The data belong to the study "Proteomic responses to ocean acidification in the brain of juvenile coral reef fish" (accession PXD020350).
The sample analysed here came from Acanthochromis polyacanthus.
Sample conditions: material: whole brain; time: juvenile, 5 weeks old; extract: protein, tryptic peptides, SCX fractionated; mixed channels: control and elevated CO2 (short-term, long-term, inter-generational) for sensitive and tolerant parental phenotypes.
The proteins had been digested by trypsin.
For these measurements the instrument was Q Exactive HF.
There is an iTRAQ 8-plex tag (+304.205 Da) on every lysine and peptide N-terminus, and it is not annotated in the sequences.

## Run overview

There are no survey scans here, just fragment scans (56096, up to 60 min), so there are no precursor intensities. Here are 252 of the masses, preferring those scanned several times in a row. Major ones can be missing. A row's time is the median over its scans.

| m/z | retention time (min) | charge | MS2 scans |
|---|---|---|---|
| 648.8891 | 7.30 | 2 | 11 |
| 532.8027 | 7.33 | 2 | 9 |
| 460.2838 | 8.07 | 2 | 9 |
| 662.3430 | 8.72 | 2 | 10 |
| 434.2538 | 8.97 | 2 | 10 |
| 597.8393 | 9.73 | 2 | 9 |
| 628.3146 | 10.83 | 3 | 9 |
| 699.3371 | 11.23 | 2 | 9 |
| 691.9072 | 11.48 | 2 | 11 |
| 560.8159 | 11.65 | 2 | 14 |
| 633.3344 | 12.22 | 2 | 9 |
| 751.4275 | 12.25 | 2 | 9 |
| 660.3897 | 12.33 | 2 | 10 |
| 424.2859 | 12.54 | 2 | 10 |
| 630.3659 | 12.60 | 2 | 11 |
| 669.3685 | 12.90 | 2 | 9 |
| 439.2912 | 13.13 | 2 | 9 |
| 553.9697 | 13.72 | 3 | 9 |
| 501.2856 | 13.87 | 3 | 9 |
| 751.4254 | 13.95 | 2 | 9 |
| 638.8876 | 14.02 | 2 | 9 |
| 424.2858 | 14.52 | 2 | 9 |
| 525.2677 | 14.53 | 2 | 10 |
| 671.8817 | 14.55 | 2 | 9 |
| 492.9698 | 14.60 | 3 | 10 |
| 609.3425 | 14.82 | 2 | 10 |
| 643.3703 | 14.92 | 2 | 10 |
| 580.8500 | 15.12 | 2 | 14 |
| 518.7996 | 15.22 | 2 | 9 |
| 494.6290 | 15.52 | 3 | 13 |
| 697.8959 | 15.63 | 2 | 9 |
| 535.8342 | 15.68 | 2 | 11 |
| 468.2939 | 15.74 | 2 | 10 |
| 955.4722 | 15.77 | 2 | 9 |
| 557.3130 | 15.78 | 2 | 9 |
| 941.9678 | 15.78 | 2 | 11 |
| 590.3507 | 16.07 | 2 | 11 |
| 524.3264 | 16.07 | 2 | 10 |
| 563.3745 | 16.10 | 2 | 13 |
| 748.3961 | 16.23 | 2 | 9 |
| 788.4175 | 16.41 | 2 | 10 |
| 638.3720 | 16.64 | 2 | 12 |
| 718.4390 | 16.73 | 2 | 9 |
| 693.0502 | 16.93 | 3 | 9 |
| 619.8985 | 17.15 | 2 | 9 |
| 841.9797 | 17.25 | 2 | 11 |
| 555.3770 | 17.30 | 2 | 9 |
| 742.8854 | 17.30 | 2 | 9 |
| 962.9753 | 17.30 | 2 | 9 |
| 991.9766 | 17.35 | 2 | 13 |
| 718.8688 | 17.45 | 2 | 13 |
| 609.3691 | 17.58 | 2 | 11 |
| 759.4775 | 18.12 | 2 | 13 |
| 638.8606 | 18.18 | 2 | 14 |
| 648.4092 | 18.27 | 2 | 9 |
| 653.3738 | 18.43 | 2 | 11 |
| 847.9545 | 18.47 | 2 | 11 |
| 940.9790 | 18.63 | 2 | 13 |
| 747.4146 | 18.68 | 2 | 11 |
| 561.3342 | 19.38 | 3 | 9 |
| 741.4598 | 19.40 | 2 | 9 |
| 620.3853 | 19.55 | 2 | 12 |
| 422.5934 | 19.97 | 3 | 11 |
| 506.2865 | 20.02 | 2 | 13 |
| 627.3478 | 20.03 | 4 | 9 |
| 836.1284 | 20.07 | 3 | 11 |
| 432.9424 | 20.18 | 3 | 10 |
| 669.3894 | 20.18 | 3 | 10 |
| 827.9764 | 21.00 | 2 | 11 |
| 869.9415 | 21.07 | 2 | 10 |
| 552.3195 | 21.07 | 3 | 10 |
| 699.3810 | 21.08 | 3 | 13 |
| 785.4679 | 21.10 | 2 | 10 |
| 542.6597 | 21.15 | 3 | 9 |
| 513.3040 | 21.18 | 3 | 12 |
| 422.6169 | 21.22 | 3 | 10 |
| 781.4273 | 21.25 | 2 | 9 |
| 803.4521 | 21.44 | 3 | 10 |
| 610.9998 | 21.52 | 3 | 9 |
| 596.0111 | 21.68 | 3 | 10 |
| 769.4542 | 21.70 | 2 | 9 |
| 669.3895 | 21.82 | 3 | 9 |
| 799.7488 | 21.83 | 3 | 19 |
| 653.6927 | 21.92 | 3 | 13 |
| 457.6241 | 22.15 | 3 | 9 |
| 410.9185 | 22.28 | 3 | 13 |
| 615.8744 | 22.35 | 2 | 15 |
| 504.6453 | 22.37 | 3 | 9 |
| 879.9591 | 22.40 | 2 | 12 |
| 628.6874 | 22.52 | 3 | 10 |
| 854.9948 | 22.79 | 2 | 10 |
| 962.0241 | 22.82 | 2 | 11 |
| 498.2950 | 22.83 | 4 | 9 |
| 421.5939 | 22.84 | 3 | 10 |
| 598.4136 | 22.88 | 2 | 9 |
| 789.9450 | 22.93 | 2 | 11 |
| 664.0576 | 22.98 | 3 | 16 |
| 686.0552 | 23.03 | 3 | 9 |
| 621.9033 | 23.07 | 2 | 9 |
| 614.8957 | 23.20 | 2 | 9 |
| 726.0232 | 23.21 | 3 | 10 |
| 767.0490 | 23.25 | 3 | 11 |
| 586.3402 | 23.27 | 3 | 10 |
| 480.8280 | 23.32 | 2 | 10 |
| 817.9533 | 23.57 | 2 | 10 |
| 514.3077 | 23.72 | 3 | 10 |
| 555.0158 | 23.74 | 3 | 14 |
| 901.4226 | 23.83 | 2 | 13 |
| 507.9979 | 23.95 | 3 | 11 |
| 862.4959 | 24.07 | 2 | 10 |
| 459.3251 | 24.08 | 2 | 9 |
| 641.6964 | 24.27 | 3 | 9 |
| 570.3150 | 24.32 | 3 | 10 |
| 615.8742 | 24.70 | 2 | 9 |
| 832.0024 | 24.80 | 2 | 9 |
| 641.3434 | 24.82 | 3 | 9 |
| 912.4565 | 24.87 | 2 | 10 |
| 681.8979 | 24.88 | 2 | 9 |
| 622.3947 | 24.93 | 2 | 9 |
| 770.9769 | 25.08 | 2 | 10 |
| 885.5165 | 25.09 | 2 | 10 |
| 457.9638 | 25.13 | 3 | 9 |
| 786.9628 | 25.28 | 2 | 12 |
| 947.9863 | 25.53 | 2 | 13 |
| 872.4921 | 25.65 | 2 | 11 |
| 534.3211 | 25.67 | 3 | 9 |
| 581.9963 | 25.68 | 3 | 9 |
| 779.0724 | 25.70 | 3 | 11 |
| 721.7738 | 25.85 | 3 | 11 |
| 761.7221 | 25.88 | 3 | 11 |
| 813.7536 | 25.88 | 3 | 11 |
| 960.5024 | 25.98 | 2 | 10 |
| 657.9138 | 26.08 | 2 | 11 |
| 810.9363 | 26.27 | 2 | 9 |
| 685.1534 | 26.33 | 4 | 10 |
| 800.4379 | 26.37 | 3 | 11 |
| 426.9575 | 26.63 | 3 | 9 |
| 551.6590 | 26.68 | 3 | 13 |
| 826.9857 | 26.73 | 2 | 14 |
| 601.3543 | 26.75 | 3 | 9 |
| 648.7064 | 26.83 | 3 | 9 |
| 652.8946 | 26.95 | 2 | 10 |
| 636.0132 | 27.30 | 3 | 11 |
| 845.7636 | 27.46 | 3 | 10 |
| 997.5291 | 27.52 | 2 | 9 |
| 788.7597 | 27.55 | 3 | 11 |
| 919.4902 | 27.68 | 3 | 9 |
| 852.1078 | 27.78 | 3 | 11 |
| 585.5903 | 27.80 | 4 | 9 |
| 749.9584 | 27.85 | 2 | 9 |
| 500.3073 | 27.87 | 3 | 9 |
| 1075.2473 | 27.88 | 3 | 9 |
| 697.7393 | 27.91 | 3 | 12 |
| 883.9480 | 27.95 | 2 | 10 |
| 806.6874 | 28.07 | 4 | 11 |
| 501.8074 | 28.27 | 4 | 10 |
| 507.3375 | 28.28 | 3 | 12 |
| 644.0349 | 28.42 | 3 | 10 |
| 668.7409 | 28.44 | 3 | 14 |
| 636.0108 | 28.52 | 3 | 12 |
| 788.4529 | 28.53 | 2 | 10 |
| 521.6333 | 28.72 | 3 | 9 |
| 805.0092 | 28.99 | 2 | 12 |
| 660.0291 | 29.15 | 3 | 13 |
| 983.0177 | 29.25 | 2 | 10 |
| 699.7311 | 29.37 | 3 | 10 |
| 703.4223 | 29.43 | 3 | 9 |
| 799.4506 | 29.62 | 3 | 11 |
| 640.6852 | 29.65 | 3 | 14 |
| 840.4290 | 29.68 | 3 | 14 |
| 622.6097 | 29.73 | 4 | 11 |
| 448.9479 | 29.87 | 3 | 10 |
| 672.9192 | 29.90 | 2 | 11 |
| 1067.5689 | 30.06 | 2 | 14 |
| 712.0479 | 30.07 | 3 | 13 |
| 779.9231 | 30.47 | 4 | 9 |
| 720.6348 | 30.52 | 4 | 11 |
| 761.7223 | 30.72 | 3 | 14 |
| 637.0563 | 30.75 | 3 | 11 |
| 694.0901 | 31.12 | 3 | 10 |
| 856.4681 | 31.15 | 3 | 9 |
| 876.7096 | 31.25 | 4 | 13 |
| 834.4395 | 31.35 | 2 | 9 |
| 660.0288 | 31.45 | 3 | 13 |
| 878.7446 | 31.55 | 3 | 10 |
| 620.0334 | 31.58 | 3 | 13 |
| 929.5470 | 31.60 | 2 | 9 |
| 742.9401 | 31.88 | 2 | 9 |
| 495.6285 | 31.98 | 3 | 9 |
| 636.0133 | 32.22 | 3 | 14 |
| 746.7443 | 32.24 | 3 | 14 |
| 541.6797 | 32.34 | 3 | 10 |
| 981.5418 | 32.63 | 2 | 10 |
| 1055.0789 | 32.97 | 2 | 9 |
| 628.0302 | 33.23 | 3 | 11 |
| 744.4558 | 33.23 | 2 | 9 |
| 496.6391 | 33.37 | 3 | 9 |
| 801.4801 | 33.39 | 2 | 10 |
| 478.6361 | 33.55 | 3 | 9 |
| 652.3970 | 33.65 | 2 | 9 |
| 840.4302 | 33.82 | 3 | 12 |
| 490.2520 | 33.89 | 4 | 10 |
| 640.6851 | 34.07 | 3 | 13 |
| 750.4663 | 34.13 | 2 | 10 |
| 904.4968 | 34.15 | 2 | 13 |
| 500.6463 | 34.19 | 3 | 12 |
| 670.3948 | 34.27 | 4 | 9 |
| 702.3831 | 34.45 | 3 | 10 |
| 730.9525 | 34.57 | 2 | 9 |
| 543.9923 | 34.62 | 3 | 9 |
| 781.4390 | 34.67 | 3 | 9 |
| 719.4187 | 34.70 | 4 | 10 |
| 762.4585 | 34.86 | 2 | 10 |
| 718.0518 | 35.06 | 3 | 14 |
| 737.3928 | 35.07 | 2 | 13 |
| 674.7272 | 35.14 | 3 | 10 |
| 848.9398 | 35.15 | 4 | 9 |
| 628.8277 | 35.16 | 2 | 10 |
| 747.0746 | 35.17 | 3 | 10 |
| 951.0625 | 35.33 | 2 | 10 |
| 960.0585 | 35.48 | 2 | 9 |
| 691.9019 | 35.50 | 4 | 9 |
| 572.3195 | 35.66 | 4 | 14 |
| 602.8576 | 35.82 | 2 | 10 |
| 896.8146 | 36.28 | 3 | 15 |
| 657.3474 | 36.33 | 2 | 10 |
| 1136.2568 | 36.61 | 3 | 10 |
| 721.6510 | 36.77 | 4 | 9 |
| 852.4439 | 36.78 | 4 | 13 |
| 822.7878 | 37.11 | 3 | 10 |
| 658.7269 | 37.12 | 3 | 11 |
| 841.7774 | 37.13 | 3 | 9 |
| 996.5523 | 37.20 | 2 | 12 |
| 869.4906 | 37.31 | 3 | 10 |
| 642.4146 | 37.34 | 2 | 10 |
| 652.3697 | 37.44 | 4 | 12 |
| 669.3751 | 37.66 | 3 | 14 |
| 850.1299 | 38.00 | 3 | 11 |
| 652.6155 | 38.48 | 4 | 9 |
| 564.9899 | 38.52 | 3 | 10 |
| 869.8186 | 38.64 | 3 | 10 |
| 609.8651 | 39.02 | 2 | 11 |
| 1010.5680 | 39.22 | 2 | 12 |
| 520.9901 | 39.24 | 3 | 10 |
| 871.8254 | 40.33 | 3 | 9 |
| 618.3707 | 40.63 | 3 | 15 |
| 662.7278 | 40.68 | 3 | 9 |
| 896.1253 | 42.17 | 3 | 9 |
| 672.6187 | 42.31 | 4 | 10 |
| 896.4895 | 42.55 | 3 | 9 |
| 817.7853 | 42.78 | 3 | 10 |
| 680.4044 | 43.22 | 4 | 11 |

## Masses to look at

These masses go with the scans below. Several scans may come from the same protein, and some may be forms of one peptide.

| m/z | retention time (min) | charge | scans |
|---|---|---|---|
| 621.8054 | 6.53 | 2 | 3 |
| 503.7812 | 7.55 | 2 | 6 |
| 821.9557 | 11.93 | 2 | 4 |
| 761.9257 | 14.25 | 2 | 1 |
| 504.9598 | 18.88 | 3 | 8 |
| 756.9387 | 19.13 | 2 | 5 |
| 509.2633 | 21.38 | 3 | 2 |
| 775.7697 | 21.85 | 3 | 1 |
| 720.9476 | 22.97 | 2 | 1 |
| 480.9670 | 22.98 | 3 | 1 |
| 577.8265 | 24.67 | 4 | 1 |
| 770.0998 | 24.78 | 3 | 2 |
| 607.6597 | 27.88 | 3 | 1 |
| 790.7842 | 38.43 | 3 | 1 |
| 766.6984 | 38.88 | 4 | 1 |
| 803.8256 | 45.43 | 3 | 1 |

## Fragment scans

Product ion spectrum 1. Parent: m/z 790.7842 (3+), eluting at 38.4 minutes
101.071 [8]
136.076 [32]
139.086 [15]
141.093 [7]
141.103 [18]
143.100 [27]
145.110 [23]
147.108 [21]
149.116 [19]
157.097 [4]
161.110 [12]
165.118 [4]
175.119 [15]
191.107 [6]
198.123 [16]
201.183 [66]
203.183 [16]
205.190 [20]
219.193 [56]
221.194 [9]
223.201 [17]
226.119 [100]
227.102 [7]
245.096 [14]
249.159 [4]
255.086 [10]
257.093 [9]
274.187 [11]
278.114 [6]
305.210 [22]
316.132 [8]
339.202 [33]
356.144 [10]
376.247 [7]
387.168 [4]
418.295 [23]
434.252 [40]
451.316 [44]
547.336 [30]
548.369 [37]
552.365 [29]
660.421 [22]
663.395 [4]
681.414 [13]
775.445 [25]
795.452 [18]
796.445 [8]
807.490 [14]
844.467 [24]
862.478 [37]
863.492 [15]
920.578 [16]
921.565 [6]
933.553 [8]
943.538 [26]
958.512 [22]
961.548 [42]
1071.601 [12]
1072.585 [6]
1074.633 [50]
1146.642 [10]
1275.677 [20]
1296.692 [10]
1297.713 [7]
Ions assigned:
| m/z | ion |
|---|---|
| 101.071 | immonium Q |
| 136.076 | immonium Y |
| 305.210 | intact tag |
| 339.202 | internal-LPQ |
| 434.252 | b1+ |
| 451.316 | y1+ |
| 547.336 | b2+ |
| 552.365 | y2+ |
| 660.421 | b3+ |
| 663.395 | y3-H2O+ |
| 681.414 | y3+ |
| 775.445 | b4+ |
| 795.452 | y4+ |
| 844.467 | b5-H2O+ |
| 862.478 | b5+ |
| 933.553 | a6+ |
| 943.538 | b6-H2O+ |
| 958.512 | y5+ |
| 961.548 | b6+ |
| 1071.601 | y6+ |
| 1074.633 | b7+ |
| 1296.692 | y8+ |
Peptide: ELLDSVLPQLYNETK (99%)
Source protein: Cullin-associated and neddylation-dissociated 1 (A0A3Q1G3V7)

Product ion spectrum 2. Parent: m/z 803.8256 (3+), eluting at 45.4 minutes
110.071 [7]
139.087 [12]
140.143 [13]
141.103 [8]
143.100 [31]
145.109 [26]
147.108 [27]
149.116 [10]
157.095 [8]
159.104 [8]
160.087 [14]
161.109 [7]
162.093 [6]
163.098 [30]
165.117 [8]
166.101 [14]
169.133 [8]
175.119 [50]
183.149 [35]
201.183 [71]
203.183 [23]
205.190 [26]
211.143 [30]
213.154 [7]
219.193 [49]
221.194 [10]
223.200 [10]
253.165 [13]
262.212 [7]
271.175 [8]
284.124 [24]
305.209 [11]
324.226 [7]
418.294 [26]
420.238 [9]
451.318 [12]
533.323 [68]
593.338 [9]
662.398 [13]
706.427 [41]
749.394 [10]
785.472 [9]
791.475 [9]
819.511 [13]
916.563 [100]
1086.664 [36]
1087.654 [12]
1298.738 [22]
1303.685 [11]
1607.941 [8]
Ions assigned:
| m/z | ion |
|---|---|
| 175.119 | y1+ |
| 271.175 | y2-NH3+ |
| 284.124 | internal-PDA |
| 305.209 | intact tag |
| 324.226 | internal-PIL |
| 418.294 | b1+ |
| 533.323 | b2+ |
| 593.338 | y5+ |
| 662.398 | b9++ |
| 706.427 | y6+ |
| 785.472 | b4-NH3+ |
| 819.511 | y7+ |
| 916.563 | y8+ |
| 1086.664 | y10+ |
| 1298.738 | y12+ |
| 1607.941 | y15+ |
Peptide: IDLRPVLPDAVPILASFLR (99%)
Source protein: Cullin-associated and neddylation-dissociated 1 (A0A3Q1G3V7)

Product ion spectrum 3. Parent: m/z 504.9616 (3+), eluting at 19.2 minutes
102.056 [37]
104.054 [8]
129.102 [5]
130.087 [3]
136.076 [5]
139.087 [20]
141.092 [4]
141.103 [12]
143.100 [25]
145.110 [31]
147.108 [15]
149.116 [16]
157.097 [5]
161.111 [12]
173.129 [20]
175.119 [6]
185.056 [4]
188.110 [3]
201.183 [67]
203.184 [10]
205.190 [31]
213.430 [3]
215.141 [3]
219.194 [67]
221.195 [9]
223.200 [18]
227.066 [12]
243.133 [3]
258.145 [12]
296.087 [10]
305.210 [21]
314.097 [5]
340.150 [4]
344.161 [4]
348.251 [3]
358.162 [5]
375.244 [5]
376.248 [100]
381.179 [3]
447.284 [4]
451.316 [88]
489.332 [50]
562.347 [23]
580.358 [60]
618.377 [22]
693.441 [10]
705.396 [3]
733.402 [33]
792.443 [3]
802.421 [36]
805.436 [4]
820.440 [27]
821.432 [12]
Ions assigned:
| m/z | ion |
|---|---|
| 102.056 | immonium E |
| 243.133 | internal-IE |
| 305.210 | intact tag |
| 340.150 | internal-IED-H2O |
| 348.251 | a1+ |
| 358.162 | internal-IED |
| 376.248 | b1+ |
| 451.316 | y1+ |
| 489.332 | b2+ |
| 562.347 | y2-H2O+ |
| 580.358 | y2+ |
| 618.377 | b3+ |
| 693.441 | y3+ |
| 733.402 | b4+ |
| 802.421 | b5-H2O+ |
| 820.440 | b5+ |
Peptide: AIEDSIEK (99%)
Source protein: Glutamine synthetase (A0A3Q1FN34)

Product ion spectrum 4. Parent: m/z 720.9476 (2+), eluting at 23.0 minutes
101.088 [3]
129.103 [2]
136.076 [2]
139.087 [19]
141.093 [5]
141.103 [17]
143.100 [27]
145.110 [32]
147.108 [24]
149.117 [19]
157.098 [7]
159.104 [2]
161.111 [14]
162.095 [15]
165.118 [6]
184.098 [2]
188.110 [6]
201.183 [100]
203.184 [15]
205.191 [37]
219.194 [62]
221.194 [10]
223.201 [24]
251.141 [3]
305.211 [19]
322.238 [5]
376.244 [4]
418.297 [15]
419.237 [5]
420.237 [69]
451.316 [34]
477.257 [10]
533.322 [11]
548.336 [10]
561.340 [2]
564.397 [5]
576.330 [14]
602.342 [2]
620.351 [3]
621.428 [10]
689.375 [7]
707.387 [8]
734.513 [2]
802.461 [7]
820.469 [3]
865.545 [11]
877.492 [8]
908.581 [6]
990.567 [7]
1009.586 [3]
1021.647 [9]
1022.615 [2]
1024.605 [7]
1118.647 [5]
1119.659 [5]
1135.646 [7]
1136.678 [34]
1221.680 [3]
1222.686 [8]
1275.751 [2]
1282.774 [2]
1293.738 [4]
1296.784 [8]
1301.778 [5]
Ions assigned:
| m/z | ion |
|---|---|
| 305.211 | intact tag |
| 420.237 | b1+ |
| 451.316 | y1+ |
| 533.322 | b2+ |
| 564.397 | y2+ |
| 602.342 | b3-H2O+ |
| 620.351 | b3+ |
| 621.428 | y3+ |
| 689.375 | b4-H2O+ |
| 707.387 | b4+ |
| 734.513 | y4+ |
| 802.461 | b5-H2O+ |
| 820.469 | b5+ |
| 877.492 | b6+ |
| 908.581 | y6+ |
| 990.567 | b7+ |
| 1021.647 | y7+ |
Peptide: DISSIGLK (99%)
Source protein: Cullin-associated and neddylation-dissociated 1 (A0A3Q1G3V7)

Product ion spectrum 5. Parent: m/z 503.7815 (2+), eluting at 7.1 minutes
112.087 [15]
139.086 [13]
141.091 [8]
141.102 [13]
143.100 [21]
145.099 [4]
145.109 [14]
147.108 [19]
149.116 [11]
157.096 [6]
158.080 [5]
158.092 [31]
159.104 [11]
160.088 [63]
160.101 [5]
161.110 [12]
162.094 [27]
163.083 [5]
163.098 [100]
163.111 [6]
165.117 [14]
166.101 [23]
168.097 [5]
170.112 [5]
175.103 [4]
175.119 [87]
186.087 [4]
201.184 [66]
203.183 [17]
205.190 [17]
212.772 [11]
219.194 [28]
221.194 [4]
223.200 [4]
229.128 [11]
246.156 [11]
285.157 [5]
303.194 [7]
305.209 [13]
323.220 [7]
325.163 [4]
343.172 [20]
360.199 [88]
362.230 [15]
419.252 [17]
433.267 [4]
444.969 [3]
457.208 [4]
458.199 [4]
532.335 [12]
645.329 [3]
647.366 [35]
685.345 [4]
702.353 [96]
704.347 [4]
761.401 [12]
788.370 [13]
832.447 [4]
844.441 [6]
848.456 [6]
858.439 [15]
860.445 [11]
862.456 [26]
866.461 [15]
Ions assigned:
| m/z | ion |
|---|---|
| 112.087 | immonium R-NH3 |
| 158.092 | y1-NH3+ |
| 175.119 | y1+ |
| 229.128 | y2-NH3+ |
| 246.156 | y2+ |
| 343.172 | y3-NH3+ |
| 360.199 | y3+ |
| 362.230 | b1+ |
| 419.252 | b2+ |
| 457.208 | y4-H2O+ |
| 458.199 | y4-NH3+ |
| 532.335 | b3+ |
| 645.329 | y6+ |
| 647.366 | b4+ |
| 761.401 | b5+ |
| 832.447 | b6+ |
Peptide: GGLDNAR (99%)
Source protein: Glutamine synthetase (A0A3Q1FN34)

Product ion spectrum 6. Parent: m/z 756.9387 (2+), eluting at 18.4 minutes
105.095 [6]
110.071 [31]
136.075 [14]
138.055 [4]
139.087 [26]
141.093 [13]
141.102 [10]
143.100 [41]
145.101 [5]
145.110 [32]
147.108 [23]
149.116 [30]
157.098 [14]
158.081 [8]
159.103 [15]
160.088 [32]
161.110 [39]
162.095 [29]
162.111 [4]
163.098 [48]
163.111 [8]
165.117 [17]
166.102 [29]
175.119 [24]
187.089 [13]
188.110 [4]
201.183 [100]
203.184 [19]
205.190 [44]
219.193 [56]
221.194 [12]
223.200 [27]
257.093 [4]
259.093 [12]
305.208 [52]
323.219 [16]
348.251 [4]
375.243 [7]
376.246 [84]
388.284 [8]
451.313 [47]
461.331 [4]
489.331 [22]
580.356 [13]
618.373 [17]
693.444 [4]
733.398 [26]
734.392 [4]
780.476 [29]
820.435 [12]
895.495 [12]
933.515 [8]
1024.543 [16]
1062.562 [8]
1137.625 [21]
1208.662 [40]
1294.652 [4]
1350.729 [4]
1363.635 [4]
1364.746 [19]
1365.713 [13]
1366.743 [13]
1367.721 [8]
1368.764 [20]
Same neutral mass as scan 3, in a different charge state. Recurring here: that scan's b1+, b2+, b3+, b4+, b5+, y1+, y2+ and y3+.
Ions assigned:
| m/z | ion |
|---|---|
| 305.208 | intact tag |
| 348.251 | a1+ |
| 376.246 | b1+ |
| 451.313 | y1+ |
| 461.331 | a2+ |
| 489.331 | b2+ |
| 580.356 | y2+ |
| 618.373 | b3+ |
| 693.444 | y3+ |
| 733.398 | b4+ |
| 780.476 | y4+ |
| 820.435 | b5+ |
| 895.495 | y5+ |
| 933.515 | b6+ |
| 1024.543 | y6+ |
| 1062.562 | b7+ |
| 1137.625 | y7+ |
Peptide: AIEDSIEK (99%)
Source protein: Glutamine synthetase (A0A3Q1FN34)

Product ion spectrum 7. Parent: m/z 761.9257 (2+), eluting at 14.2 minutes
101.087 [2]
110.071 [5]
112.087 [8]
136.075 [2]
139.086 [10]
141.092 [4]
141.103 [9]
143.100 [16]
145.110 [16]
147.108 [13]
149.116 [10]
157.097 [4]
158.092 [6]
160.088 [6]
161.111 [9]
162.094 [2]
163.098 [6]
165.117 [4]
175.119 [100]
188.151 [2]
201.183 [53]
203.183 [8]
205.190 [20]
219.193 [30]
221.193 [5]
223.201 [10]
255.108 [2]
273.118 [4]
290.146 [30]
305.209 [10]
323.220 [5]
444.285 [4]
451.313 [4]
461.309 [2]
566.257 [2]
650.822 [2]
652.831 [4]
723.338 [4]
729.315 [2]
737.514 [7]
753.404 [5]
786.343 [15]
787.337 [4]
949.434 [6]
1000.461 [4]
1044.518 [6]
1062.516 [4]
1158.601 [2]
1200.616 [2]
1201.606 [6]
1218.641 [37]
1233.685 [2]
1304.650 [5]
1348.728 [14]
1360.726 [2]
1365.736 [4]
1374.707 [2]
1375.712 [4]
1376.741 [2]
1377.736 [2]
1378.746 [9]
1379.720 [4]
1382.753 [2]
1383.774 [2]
Ions assigned:
| m/z | ion |
|---|---|
| 112.087 | immonium R-NH3 |
| 136.075 | immonium Y |
| 158.092 | y1-NH3+ |
| 175.119 | y1+ |
| 273.118 | y2-NH3+ |
| 290.146 | y2+ |
| 566.257 | y4+ |
| 729.315 | y5+ |
| 737.514 | b1+ |
| 753.404 | precursor-NH3++ |
| 786.343 | y6+ |
| 1348.728 | b6+ |
Peptide: KGYFEDR (99%)
Source protein: Glutamine synthetase (A0A3Q1FN34)

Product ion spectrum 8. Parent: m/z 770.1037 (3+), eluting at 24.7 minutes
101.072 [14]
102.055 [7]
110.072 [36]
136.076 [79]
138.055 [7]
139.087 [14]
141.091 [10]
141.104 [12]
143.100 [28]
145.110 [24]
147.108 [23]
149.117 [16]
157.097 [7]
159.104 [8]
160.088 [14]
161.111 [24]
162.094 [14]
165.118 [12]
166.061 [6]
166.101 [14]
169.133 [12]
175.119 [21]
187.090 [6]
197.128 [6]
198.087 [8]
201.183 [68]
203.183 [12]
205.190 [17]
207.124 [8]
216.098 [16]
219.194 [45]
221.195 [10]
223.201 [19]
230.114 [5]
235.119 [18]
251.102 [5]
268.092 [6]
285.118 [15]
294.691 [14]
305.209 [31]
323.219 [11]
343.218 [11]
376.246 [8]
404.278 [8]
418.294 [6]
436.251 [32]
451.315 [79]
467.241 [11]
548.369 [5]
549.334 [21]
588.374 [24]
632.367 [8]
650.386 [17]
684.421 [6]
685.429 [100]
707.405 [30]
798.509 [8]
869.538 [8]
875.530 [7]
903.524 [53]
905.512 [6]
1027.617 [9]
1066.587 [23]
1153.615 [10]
Ions assigned:
| m/z | ion |
|---|---|
| 101.072 | immonium Q |
| 110.072 | immonium H |
| 136.076 | immonium Y |
| 169.133 | internal-PV-CO |
| 197.128 | internal-PV |
| 198.087 | internal-SQ-H2O |
| 207.124 | internal-PH-CO |
| 216.098 | internal-SQ |
| 230.114 | internal-SAA |
| 235.119 | internal-PH |
| 251.102 | internal-YS |
| 294.691 | y2++ |
| 305.209 | intact tag |
| 343.218 | y3++ |
| 436.251 | b1+ |
| 451.315 | y1+ |
| 549.334 | b2+ |
| 588.374 | y2+ |
| 632.367 | b3-H2O+ |
| 650.386 | b3+ |
| 685.429 | y3+ |
| 707.405 | b4+ |
| 798.509 | y4+ |
| 869.538 | y5+ |
| 875.530 | a6+ |
| 903.524 | b6+ |
| 1027.617 | y7+ |
| 1066.587 | b7+ |
| 1153.615 | b8+ |
Peptide: MLTGPVYSQSAALPHK (99%)
Source protein: Cullin-associated and neddylation-dissociated 1 (A0A3Q1G3V7)

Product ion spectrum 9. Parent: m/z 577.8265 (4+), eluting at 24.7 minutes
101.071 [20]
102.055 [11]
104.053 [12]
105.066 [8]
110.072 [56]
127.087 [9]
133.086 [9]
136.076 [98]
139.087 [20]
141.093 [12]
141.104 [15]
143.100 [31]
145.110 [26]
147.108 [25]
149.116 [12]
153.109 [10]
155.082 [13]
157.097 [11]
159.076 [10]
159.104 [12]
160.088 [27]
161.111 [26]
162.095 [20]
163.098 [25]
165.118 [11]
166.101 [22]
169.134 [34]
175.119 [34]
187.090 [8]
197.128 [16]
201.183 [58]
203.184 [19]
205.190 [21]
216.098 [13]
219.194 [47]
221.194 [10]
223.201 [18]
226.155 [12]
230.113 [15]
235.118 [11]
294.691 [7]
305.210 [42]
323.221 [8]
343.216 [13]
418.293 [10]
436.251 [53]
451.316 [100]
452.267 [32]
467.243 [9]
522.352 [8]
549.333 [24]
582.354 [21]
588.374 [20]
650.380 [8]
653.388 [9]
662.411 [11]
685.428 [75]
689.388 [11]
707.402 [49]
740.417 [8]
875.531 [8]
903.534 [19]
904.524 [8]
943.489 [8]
Same neutral mass as scan 8, at another charge and at about the same time. The peaks in common include that scan's b2+, b3+, b4+, y1+, y2+, y2++, y3+ and y3++.
Ions assigned:
| m/z | ion |
|---|---|
| 101.071 | immonium Q |
| 104.053 | immonium M |
| 110.072 | immonium H |
| 136.076 | immonium Y |
| 230.113 | internal-SAA |
| 294.691 | y2++ |
| 305.210 | intact tag |
| 343.216 | y3++ |
| 436.251 | b1+ |
| 451.316 | y1+ |
| 549.333 | b2+ |
| 588.374 | y2+ |
| 650.380 | b3+ |
| 685.428 | y3+ |
| 689.388 | b4-H2O+ |
| 707.402 | b4+ |
Peptide: MLTGPVYSQSAALPHK (99%)
Source protein: Cullin-associated and neddylation-dissociated 1 (A0A3Q1G3V7)

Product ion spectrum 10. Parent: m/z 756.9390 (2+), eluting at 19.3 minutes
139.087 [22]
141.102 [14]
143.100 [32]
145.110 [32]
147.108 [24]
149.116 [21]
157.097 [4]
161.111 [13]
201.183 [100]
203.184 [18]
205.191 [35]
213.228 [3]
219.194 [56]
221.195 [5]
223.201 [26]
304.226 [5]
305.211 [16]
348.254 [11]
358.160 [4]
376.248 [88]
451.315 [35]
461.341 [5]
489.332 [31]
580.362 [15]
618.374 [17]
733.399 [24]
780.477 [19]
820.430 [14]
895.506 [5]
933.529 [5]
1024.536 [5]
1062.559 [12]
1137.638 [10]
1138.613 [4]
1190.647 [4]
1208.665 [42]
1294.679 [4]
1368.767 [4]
Same neutral mass as scan 3, at another charge and at about the same time. The peaks in common include that scan's b1+, b2+, b3+, b4+, b5+, y1+ and y2+.
Ions assigned:
| m/z | ion |
|---|---|
| 305.211 | intact tag |
| 348.254 | a1+ |
| 358.160 | internal-IED |
| 376.248 | b1+ |
| 451.315 | y1+ |
| 461.341 | a2+ |
| 489.332 | b2+ |
| 580.362 | y2+ |
| 618.374 | b3+ |
| 733.399 | b4+ |
| 780.477 | y4+ |
| 820.430 | b5+ |
| 895.506 | y5+ |
| 933.529 | b6+ |
| 1024.536 | y6+ |
| 1062.559 | b7+ |
| 1137.638 | y7+ |
Peptide: AIEDSIEK (99%)
Source protein: Glutamine synthetase (A0A3Q1FN34)

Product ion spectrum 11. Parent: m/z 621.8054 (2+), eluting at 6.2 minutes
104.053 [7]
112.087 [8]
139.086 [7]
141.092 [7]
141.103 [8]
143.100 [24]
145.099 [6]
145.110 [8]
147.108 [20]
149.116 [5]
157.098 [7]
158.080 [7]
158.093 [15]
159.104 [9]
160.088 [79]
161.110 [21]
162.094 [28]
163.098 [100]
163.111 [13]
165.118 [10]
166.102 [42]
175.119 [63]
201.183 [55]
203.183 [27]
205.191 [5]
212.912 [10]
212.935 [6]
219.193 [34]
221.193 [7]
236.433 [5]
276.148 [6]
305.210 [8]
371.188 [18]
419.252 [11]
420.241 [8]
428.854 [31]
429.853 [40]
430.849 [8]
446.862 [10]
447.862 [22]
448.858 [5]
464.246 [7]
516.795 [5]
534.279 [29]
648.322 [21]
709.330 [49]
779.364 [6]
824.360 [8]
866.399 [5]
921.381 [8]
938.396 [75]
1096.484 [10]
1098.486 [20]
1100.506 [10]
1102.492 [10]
Ions assigned:
| m/z | ion |
|---|---|
| 104.053 | immonium M |
| 112.087 | immonium R-NH3 |
| 158.093 | y1-NH3+ |
| 175.119 | y1+ |
| 419.252 | b1+ |
| 464.246 | y4+ |
| 534.279 | b2+ |
| 648.322 | b3+ |
| 709.330 | y6+ |
| 779.364 | b4+ |
| 824.360 | y7+ |
| 866.399 | b5+ |
Peptide: NDNMSTTR (99%)
Source protein: Cullin-associated and neddylation-dissociated 1 (A0A3Q1G3V7)

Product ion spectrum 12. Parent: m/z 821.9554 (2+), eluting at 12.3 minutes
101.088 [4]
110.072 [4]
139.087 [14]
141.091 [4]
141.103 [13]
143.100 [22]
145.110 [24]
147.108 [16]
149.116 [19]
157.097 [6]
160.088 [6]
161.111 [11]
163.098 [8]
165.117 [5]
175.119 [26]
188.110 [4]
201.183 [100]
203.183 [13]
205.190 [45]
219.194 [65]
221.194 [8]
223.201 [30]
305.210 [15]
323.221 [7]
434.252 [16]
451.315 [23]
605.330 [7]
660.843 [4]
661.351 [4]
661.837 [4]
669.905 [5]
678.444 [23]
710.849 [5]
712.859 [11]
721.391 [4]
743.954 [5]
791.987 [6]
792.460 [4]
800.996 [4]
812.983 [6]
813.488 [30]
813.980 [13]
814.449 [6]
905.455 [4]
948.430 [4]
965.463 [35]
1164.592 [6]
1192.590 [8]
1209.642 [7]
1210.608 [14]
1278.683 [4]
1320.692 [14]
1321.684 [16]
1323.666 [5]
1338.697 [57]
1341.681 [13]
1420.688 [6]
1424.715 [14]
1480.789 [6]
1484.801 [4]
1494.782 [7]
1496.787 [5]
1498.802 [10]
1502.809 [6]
Ions assigned:
| m/z | ion |
|---|---|
| 305.210 | intact tag |
| 434.252 | b1+ |
| 451.315 | y1+ |
| 605.330 | y8++ |
| 678.444 | y4+ |
| 721.391 | b3+ |
| 948.430 | b5-NH3+ |
| 965.463 | b5+ |
| 1164.592 | a8+ |
| 1192.590 | b8+ |
| 1209.642 | y8+ |
Peptide: EMREDGGLK (90%)
Source protein: Glutamine synthetase (A0A3Q1FN34)

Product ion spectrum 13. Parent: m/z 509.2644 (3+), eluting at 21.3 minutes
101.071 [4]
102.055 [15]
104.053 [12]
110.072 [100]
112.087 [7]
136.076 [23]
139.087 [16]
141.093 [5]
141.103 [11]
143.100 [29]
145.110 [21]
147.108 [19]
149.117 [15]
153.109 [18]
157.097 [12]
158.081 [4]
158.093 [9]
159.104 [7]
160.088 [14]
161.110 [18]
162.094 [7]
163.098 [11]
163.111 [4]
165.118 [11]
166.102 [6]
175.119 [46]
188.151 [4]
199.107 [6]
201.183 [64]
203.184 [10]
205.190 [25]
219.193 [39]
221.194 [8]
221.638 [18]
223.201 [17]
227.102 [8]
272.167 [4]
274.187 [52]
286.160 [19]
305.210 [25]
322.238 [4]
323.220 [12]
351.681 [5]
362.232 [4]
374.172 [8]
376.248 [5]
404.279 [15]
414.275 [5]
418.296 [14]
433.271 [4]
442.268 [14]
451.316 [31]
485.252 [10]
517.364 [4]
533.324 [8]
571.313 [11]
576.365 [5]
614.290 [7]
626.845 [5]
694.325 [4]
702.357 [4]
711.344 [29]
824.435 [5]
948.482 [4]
Ions assigned:
| m/z | ion |
|---|---|
| 102.055 | immonium E |
| 104.053 | immonium M |
| 110.072 | immonium H |
| 112.087 | immonium R-NH3 |
| 136.076 | immonium Y |
| 158.093 | y1-NH3+ |
| 175.119 | y1+ |
| 221.638 | b1++ |
| 286.160 | b2++ |
| 305.210 | intact tag |
| 351.681 | b3++ |
| 374.172 | internal-EML |
| 414.275 | a1+ |
| 442.268 | b1+ |
| 485.252 | y3+ |
| 571.313 | b2+ |
| 614.290 | y4+ |
| 694.325 | y5-NH3+ |
| 702.357 | b3+ |
| 711.344 | y5+ |
| 824.435 | y6+ |
Peptide: HEMLPEFYR (99%)
Source protein: Cullin-associated and neddylation-dissociated 1 (A0A3Q1G3V7)

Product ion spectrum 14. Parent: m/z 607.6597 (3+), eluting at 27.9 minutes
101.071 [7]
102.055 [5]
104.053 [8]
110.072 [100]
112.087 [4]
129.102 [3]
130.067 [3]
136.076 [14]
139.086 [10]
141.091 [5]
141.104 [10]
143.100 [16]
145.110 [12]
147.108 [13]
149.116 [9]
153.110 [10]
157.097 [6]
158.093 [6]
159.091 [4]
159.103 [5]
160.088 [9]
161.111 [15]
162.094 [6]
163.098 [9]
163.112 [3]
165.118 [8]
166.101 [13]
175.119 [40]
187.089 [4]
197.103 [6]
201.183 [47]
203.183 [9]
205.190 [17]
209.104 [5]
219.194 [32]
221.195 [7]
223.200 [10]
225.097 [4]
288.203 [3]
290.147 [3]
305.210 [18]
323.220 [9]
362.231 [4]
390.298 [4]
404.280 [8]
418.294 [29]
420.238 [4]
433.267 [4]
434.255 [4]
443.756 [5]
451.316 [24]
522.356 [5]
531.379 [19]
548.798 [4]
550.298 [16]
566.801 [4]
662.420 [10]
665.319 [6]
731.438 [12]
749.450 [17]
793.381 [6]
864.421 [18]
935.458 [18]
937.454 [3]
Ions assigned:
| m/z | ion |
|---|---|
| 101.071 | immonium Q |
| 104.053 | immonium M |
| 110.072 | immonium H |
| 112.087 | immonium R-NH3 |
| 158.093 | y1-NH3+ |
| 175.119 | y1+ |
| 197.103 | internal-SH-CO |
| 209.104 | internal-HA |
| 225.097 | internal-SH |
| 290.147 | y2+ |
| 305.210 | intact tag |
| 390.298 | a1+ |
| 418.294 | b1+ |
| 443.756 | b5++ |
| 531.379 | b2+ |
| 550.298 | y4+ |
| 662.420 | b3+ |
| 665.319 | y5+ |
| 731.438 | b4-H2O+ |
| 749.450 | b4+ |
| 793.381 | y6+ |
| 864.421 | y7+ |
| 935.458 | y8+ |
Peptide: ILMSHAAQDFIDR (99%)
Source protein: inositol-polyphosphate 5-phosphatase (A0A3Q1GAC3)

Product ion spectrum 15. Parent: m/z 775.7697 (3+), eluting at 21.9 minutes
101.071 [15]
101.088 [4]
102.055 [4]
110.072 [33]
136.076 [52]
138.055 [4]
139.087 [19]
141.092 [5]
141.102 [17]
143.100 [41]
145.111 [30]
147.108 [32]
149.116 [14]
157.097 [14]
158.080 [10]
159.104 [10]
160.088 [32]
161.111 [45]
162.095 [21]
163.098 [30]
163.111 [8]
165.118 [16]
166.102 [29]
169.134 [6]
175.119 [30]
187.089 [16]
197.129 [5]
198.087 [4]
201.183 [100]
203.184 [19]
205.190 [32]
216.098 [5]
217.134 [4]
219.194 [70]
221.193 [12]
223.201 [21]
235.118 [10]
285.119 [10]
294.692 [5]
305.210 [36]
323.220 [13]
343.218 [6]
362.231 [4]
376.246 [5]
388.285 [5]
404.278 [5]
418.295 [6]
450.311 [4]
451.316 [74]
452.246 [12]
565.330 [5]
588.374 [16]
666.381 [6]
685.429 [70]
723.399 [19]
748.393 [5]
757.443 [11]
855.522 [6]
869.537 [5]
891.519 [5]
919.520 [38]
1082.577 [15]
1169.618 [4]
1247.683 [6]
Ions assigned:
| m/z | ion |
|---|---|
| 101.071 | immonium Q |
| 110.072 | immonium H |
| 136.076 | immonium Y |
| 294.692 | y2++ |
| 305.210 | intact tag |
| 343.218 | y3++ |
| 451.316 | y1+ |
| 452.246 | b1+ |
| 565.330 | b2+ |
| 588.374 | y2+ |
| 666.381 | b3+ |
| 685.429 | y3+ |
| 723.399 | b4+ |
| 855.522 | b6-CH4SO+ |
| 869.537 | y5+ |
| 891.519 | a6+ |
| 919.520 | b6+ |
| 1082.577 | b7+ |
| 1169.618 | b8+ |
Peptide: M[+15.9949]LTGPVYSQSAALPHK with an M+1 precursor (99%)
Source protein: Cullin-associated and neddylation-dissociated 1 (A0A3Q1G3V7)

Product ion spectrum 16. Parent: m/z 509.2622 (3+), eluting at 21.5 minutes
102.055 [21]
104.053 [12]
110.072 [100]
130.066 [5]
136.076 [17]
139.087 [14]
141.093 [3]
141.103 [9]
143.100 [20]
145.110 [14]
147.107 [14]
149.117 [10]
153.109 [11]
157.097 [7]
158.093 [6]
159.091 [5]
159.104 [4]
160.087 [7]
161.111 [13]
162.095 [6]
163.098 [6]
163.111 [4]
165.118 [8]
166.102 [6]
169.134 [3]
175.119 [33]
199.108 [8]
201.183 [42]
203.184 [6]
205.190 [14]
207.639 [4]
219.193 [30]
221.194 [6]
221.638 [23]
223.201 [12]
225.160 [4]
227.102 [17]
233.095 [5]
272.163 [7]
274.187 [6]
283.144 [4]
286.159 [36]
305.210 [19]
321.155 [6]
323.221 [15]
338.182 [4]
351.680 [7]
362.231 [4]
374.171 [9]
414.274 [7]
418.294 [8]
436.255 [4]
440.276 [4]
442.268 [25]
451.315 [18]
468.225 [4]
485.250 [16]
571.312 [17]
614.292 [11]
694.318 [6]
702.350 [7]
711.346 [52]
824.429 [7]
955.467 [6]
The same precursor as scan 13 and at about the same time. Recurring here: scan 13's b2++, b3+, b3++, y1+, y3+, y4+, y5+ and y6+.
Ions assigned:
| m/z | ion |
|---|---|
| 102.055 | immonium E |
| 104.053 | immonium M |
| 110.072 | immonium H |
| 136.076 | immonium Y |
| 158.093 | y1-NH3+ |
| 175.119 | y1+ |
| 199.108 | internal-PE-CO |
| 221.638 | b1++ |
| 227.102 | internal-PE |
| 286.159 | b2++ |
| 305.210 | intact tag |
| 321.155 | y2-NH3+ |
| 338.182 | y2+ |
| 351.680 | b3++ |
| 374.171 | internal-EML |
| 414.274 | a1+ |
| 442.268 | b1+ |
| 468.225 | y3-NH3+ |
| 485.250 | y3+ |
| 571.312 | b2+ |
| 614.292 | y4+ |
| 694.318 | y5-NH3+ |
| 702.350 | b3+ |
| 711.346 | y5+ |
| 824.429 | y6+ |
| 955.467 | y7+ |
Peptide: HEMLPEFYR (99%)
Source protein: Cullin-associated and neddylation-dissociated 1 (A0A3Q1G3V7)

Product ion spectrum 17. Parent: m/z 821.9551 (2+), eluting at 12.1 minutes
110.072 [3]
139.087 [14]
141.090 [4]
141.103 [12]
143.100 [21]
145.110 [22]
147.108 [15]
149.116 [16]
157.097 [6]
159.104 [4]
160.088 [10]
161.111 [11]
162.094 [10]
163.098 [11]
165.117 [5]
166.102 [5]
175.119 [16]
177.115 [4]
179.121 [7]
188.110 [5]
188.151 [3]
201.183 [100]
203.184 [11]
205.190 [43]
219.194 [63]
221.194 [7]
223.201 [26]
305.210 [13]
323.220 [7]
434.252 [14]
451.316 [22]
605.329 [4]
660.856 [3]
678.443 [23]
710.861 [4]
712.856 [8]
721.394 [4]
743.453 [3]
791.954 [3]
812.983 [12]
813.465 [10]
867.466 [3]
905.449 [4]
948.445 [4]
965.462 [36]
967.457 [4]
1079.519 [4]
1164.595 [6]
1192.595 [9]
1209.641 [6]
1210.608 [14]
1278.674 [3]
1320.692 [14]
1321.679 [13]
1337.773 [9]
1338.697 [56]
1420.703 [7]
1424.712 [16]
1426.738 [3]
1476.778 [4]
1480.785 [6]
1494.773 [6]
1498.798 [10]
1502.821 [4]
Same precursor as scan 12 and at about the same time. The peaks in common include scan 12's b1+, b3+, b5+, b8+, y1+, y4+, y8+ and y8++.
Ions assigned:
| m/z | ion |
|---|---|
| 305.210 | intact tag |
| 434.252 | b1+ |
| 451.316 | y1+ |
| 605.329 | y8++ |
| 678.443 | y4+ |
| 721.394 | b3+ |
| 948.445 | b5-NH3+ |
| 965.462 | b5+ |
| 1164.595 | a8+ |
| 1192.595 | b8+ |
| 1209.641 | y8+ |
Peptide: EMREDGGLK (99%)
Source protein: Glutamine synthetase (A0A3Q1FN34)

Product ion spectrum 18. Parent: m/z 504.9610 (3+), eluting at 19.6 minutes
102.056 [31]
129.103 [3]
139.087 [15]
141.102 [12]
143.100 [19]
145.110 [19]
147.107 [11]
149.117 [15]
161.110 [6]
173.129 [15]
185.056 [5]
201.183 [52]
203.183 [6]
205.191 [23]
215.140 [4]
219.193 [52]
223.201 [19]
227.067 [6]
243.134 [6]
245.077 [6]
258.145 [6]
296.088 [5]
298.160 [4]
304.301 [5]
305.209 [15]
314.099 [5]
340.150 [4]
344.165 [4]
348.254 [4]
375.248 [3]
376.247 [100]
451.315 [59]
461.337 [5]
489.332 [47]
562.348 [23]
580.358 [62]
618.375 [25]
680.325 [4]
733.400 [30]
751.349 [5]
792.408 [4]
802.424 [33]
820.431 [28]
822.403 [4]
Same neutral mass as scan 6, at another charge. Recurring here: scan 6's b1+, b2+, b3+, b4+, b5+, y1+ and y2+.
Ions assigned:
| m/z | ion |
|---|---|
| 102.056 | immonium E |
| 215.140 | internal-IE-CO |
| 227.067 | internal-ED-H2O |
| 243.134 | internal-IE |
| 245.077 | internal-ED |
| 305.209 | intact tag |
| 348.254 | a1+ |
| 376.247 | b1+ |
| 451.315 | y1+ |
| 461.337 | a2+ |
| 489.332 | b2+ |
| 562.348 | y2-H2O+ |
| 580.358 | y2+ |
| 618.375 | b3+ |
| 733.400 | b4+ |
| 802.424 | b5-H2O+ |
| 820.431 | b5+ |
Peptide: AIEDSIEK (99%)
Source protein: Glutamine synthetase (A0A3Q1FN34)

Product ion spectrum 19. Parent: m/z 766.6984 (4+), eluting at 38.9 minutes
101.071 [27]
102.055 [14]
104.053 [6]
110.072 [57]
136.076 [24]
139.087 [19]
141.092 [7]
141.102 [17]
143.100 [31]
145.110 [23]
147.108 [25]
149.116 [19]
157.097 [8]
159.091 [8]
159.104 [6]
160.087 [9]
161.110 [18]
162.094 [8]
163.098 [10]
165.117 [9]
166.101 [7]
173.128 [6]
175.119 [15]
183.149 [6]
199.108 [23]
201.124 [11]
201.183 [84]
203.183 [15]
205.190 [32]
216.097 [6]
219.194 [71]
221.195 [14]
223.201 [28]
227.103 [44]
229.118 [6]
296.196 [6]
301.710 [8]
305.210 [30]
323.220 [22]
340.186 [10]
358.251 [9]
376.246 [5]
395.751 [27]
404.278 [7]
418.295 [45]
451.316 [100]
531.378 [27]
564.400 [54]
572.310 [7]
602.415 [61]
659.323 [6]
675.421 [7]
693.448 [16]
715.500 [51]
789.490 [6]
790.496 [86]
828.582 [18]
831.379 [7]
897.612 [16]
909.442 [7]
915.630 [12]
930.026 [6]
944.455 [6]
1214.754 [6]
Ions assigned:
| m/z | ion |
|---|---|
| 101.071 | immonium Q |
| 102.055 | immonium E |
| 110.072 | immonium H |
| 157.097 | internal-VG |
| 173.128 | internal-LS-CO |
| 199.108 | internal-PE-CO |
| 201.124 | internal-LS |
| 216.097 | internal-SQ |
| 227.103 | internal-PE |
| 229.118 | internal-EV |
| 305.210 | intact tag |
| 340.186 | internal-PEL |
| 395.751 | y4++ |
| 418.295 | b1+ |
| 451.316 | y1+ |
| 531.378 | b2+ |
| 564.400 | y2+ |
| 602.415 | b3+ |
| 693.448 | y3+ |
| 715.500 | b4+ |
| 790.496 | y4+ |
| 828.582 | b5+ |
| 897.612 | b6-H2O+ |
| 930.026 | b15++ |
| 1214.754 | b9+ |
Peptide: LLALLSLGEVGHHVDLSSQPELK (99%)
Source protein: Cullin-associated and neddylation-dissociated 1 (A0A3Q1G3V7)

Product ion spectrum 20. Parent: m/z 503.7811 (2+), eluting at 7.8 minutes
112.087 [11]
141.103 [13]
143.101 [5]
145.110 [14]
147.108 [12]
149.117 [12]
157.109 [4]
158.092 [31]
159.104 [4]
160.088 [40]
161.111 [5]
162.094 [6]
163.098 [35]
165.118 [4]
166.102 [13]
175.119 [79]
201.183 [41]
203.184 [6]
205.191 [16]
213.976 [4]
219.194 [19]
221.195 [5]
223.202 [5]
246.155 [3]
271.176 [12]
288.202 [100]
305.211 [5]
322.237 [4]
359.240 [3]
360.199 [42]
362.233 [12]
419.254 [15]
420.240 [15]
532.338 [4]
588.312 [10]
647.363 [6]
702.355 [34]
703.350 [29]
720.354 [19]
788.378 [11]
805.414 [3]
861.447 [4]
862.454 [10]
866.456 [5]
Same precursor as scan 5. Recurring here: that scan's b1+, b2+, b3+, b4+, y1+, y2+ and y3+.
Ions assigned:
| m/z | ion |
|---|---|
| 112.087 | immonium R-NH3 |
| 157.109 | y1-H2O+ |
| 158.092 | y1-NH3+ |
| 175.119 | y1+ |
| 246.155 | y2+ |
| 305.211 | intact tag |
| 360.199 | y3+ |
| 362.233 | b1+ |
| 419.254 | b2+ |
| 532.338 | b3+ |
| 588.312 | y5+ |
| 647.363 | b4+ |
Peptide: GGLDNAR (99%)
Source protein: Glutamine synthetase (A0A3Q1FN34)

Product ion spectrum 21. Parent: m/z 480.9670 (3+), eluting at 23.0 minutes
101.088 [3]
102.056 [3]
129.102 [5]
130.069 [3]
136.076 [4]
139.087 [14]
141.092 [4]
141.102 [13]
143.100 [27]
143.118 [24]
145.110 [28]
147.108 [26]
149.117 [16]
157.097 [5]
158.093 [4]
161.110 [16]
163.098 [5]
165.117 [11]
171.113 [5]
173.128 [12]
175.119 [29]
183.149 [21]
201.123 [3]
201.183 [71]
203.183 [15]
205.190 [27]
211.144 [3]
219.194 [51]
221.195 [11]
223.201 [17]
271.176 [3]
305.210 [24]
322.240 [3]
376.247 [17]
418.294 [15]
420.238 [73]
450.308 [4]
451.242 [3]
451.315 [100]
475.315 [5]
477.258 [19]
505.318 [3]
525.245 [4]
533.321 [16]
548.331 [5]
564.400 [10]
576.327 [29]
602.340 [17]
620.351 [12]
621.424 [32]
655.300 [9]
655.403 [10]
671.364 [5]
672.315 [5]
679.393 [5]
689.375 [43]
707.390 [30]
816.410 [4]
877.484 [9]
Same neutral mass as scan 4, in a different charge state and at about the same time. Recurring here: that scan's b1+, b2+, b3+, b4+, b6+, y1+, y2+ and y3+.
Ions assigned:
| m/z | ion |
|---|---|
| 305.210 | intact tag |
| 420.238 | b1+ |
| 451.315 | y1+ |
| 533.321 | b2+ |
| 564.400 | y2+ |
| 602.340 | b3-H2O+ |
| 620.351 | b3+ |
| 621.424 | y3+ |
| 679.393 | a4+ |
| 689.375 | b4-H2O+ |
| 707.390 | b4+ |
| 877.484 | b6+ |
Peptide: DISSIGLK (99%)
Source protein: Cullin-associated and neddylation-dissociated 1 (A0A3Q1G3V7)

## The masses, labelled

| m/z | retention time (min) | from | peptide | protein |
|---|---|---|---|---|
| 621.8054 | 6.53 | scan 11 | NDNMSTTR | Cullin-associated and neddylation-dissociated 1 (A0A3Q1G3V7) |
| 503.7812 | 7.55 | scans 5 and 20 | GGLDNAR | Glutamine synthetase (A0A3Q1FN34) |
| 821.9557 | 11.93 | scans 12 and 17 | EMREDGGLK | Glutamine synthetase (A0A3Q1FN34) |
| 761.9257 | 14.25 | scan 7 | KGYFEDR | Glutamine synthetase (A0A3Q1FN34) |
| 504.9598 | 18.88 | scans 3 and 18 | AIEDSIEK | Glutamine synthetase (A0A3Q1FN34) |
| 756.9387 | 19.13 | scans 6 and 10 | AIEDSIEK | Glutamine synthetase (A0A3Q1FN34) |
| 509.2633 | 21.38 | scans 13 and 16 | HEMLPEFYR | Cullin-associated and neddylation-dissociated 1 (A0A3Q1G3V7) |
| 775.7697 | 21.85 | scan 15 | M[+15.9949]LTGPVYSQSAALPHK with an M+1 precursor | Cullin-associated and neddylation-dissociated 1 (A0A3Q1G3V7) |
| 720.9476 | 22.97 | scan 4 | DISSIGLK | Cullin-associated and neddylation-dissociated 1 (A0A3Q1G3V7) |
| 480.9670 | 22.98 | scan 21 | DISSIGLK | Cullin-associated and neddylation-dissociated 1 (A0A3Q1G3V7) |
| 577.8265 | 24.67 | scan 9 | MLTGPVYSQSAALPHK | Cullin-associated and neddylation-dissociated 1 (A0A3Q1G3V7) |
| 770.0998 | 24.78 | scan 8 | MLTGPVYSQSAALPHK | Cullin-associated and neddylation-dissociated 1 (A0A3Q1G3V7) |
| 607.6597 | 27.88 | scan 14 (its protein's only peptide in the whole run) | ILMSHAAQDFIDR | inositol-polyphosphate 5-phosphatase (A0A3Q1GAC3) (rests on one peptide) |
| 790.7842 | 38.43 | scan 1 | ELLDSVLPQLYNETK | Cullin-associated and neddylation-dissociated 1 (A0A3Q1G3V7) |
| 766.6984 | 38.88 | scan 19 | LLALLSLGEVGHHVDLSSQPELK | Cullin-associated and neddylation-dissociated 1 (A0A3Q1G3V7) |
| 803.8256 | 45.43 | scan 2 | IDLRPVLPDAVPILASFLR | Cullin-associated and neddylation-dissociated 1 (A0A3Q1G3V7) |

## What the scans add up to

- Scans 1, 2, 4, 8, 9, 11, 13, 15, 16, 19 and 21: 7 peptides of Cullin-associated and neddylation-dissociated 1 (A0A3Q1G3V7). These scans cover residues 104-111, 225-232, 365-373, 646-664, 783-798, 841-863 and 1047-1061 of its 1234 residues.
- Scans 3, 5, 6, 7, 10, 12, 17, 18 and 20: 4 peptides of Glutamine synthetase (A0A3Q1FN34). These scans cover residues 260-276, 292-298 and 334-340 of its 371 residues.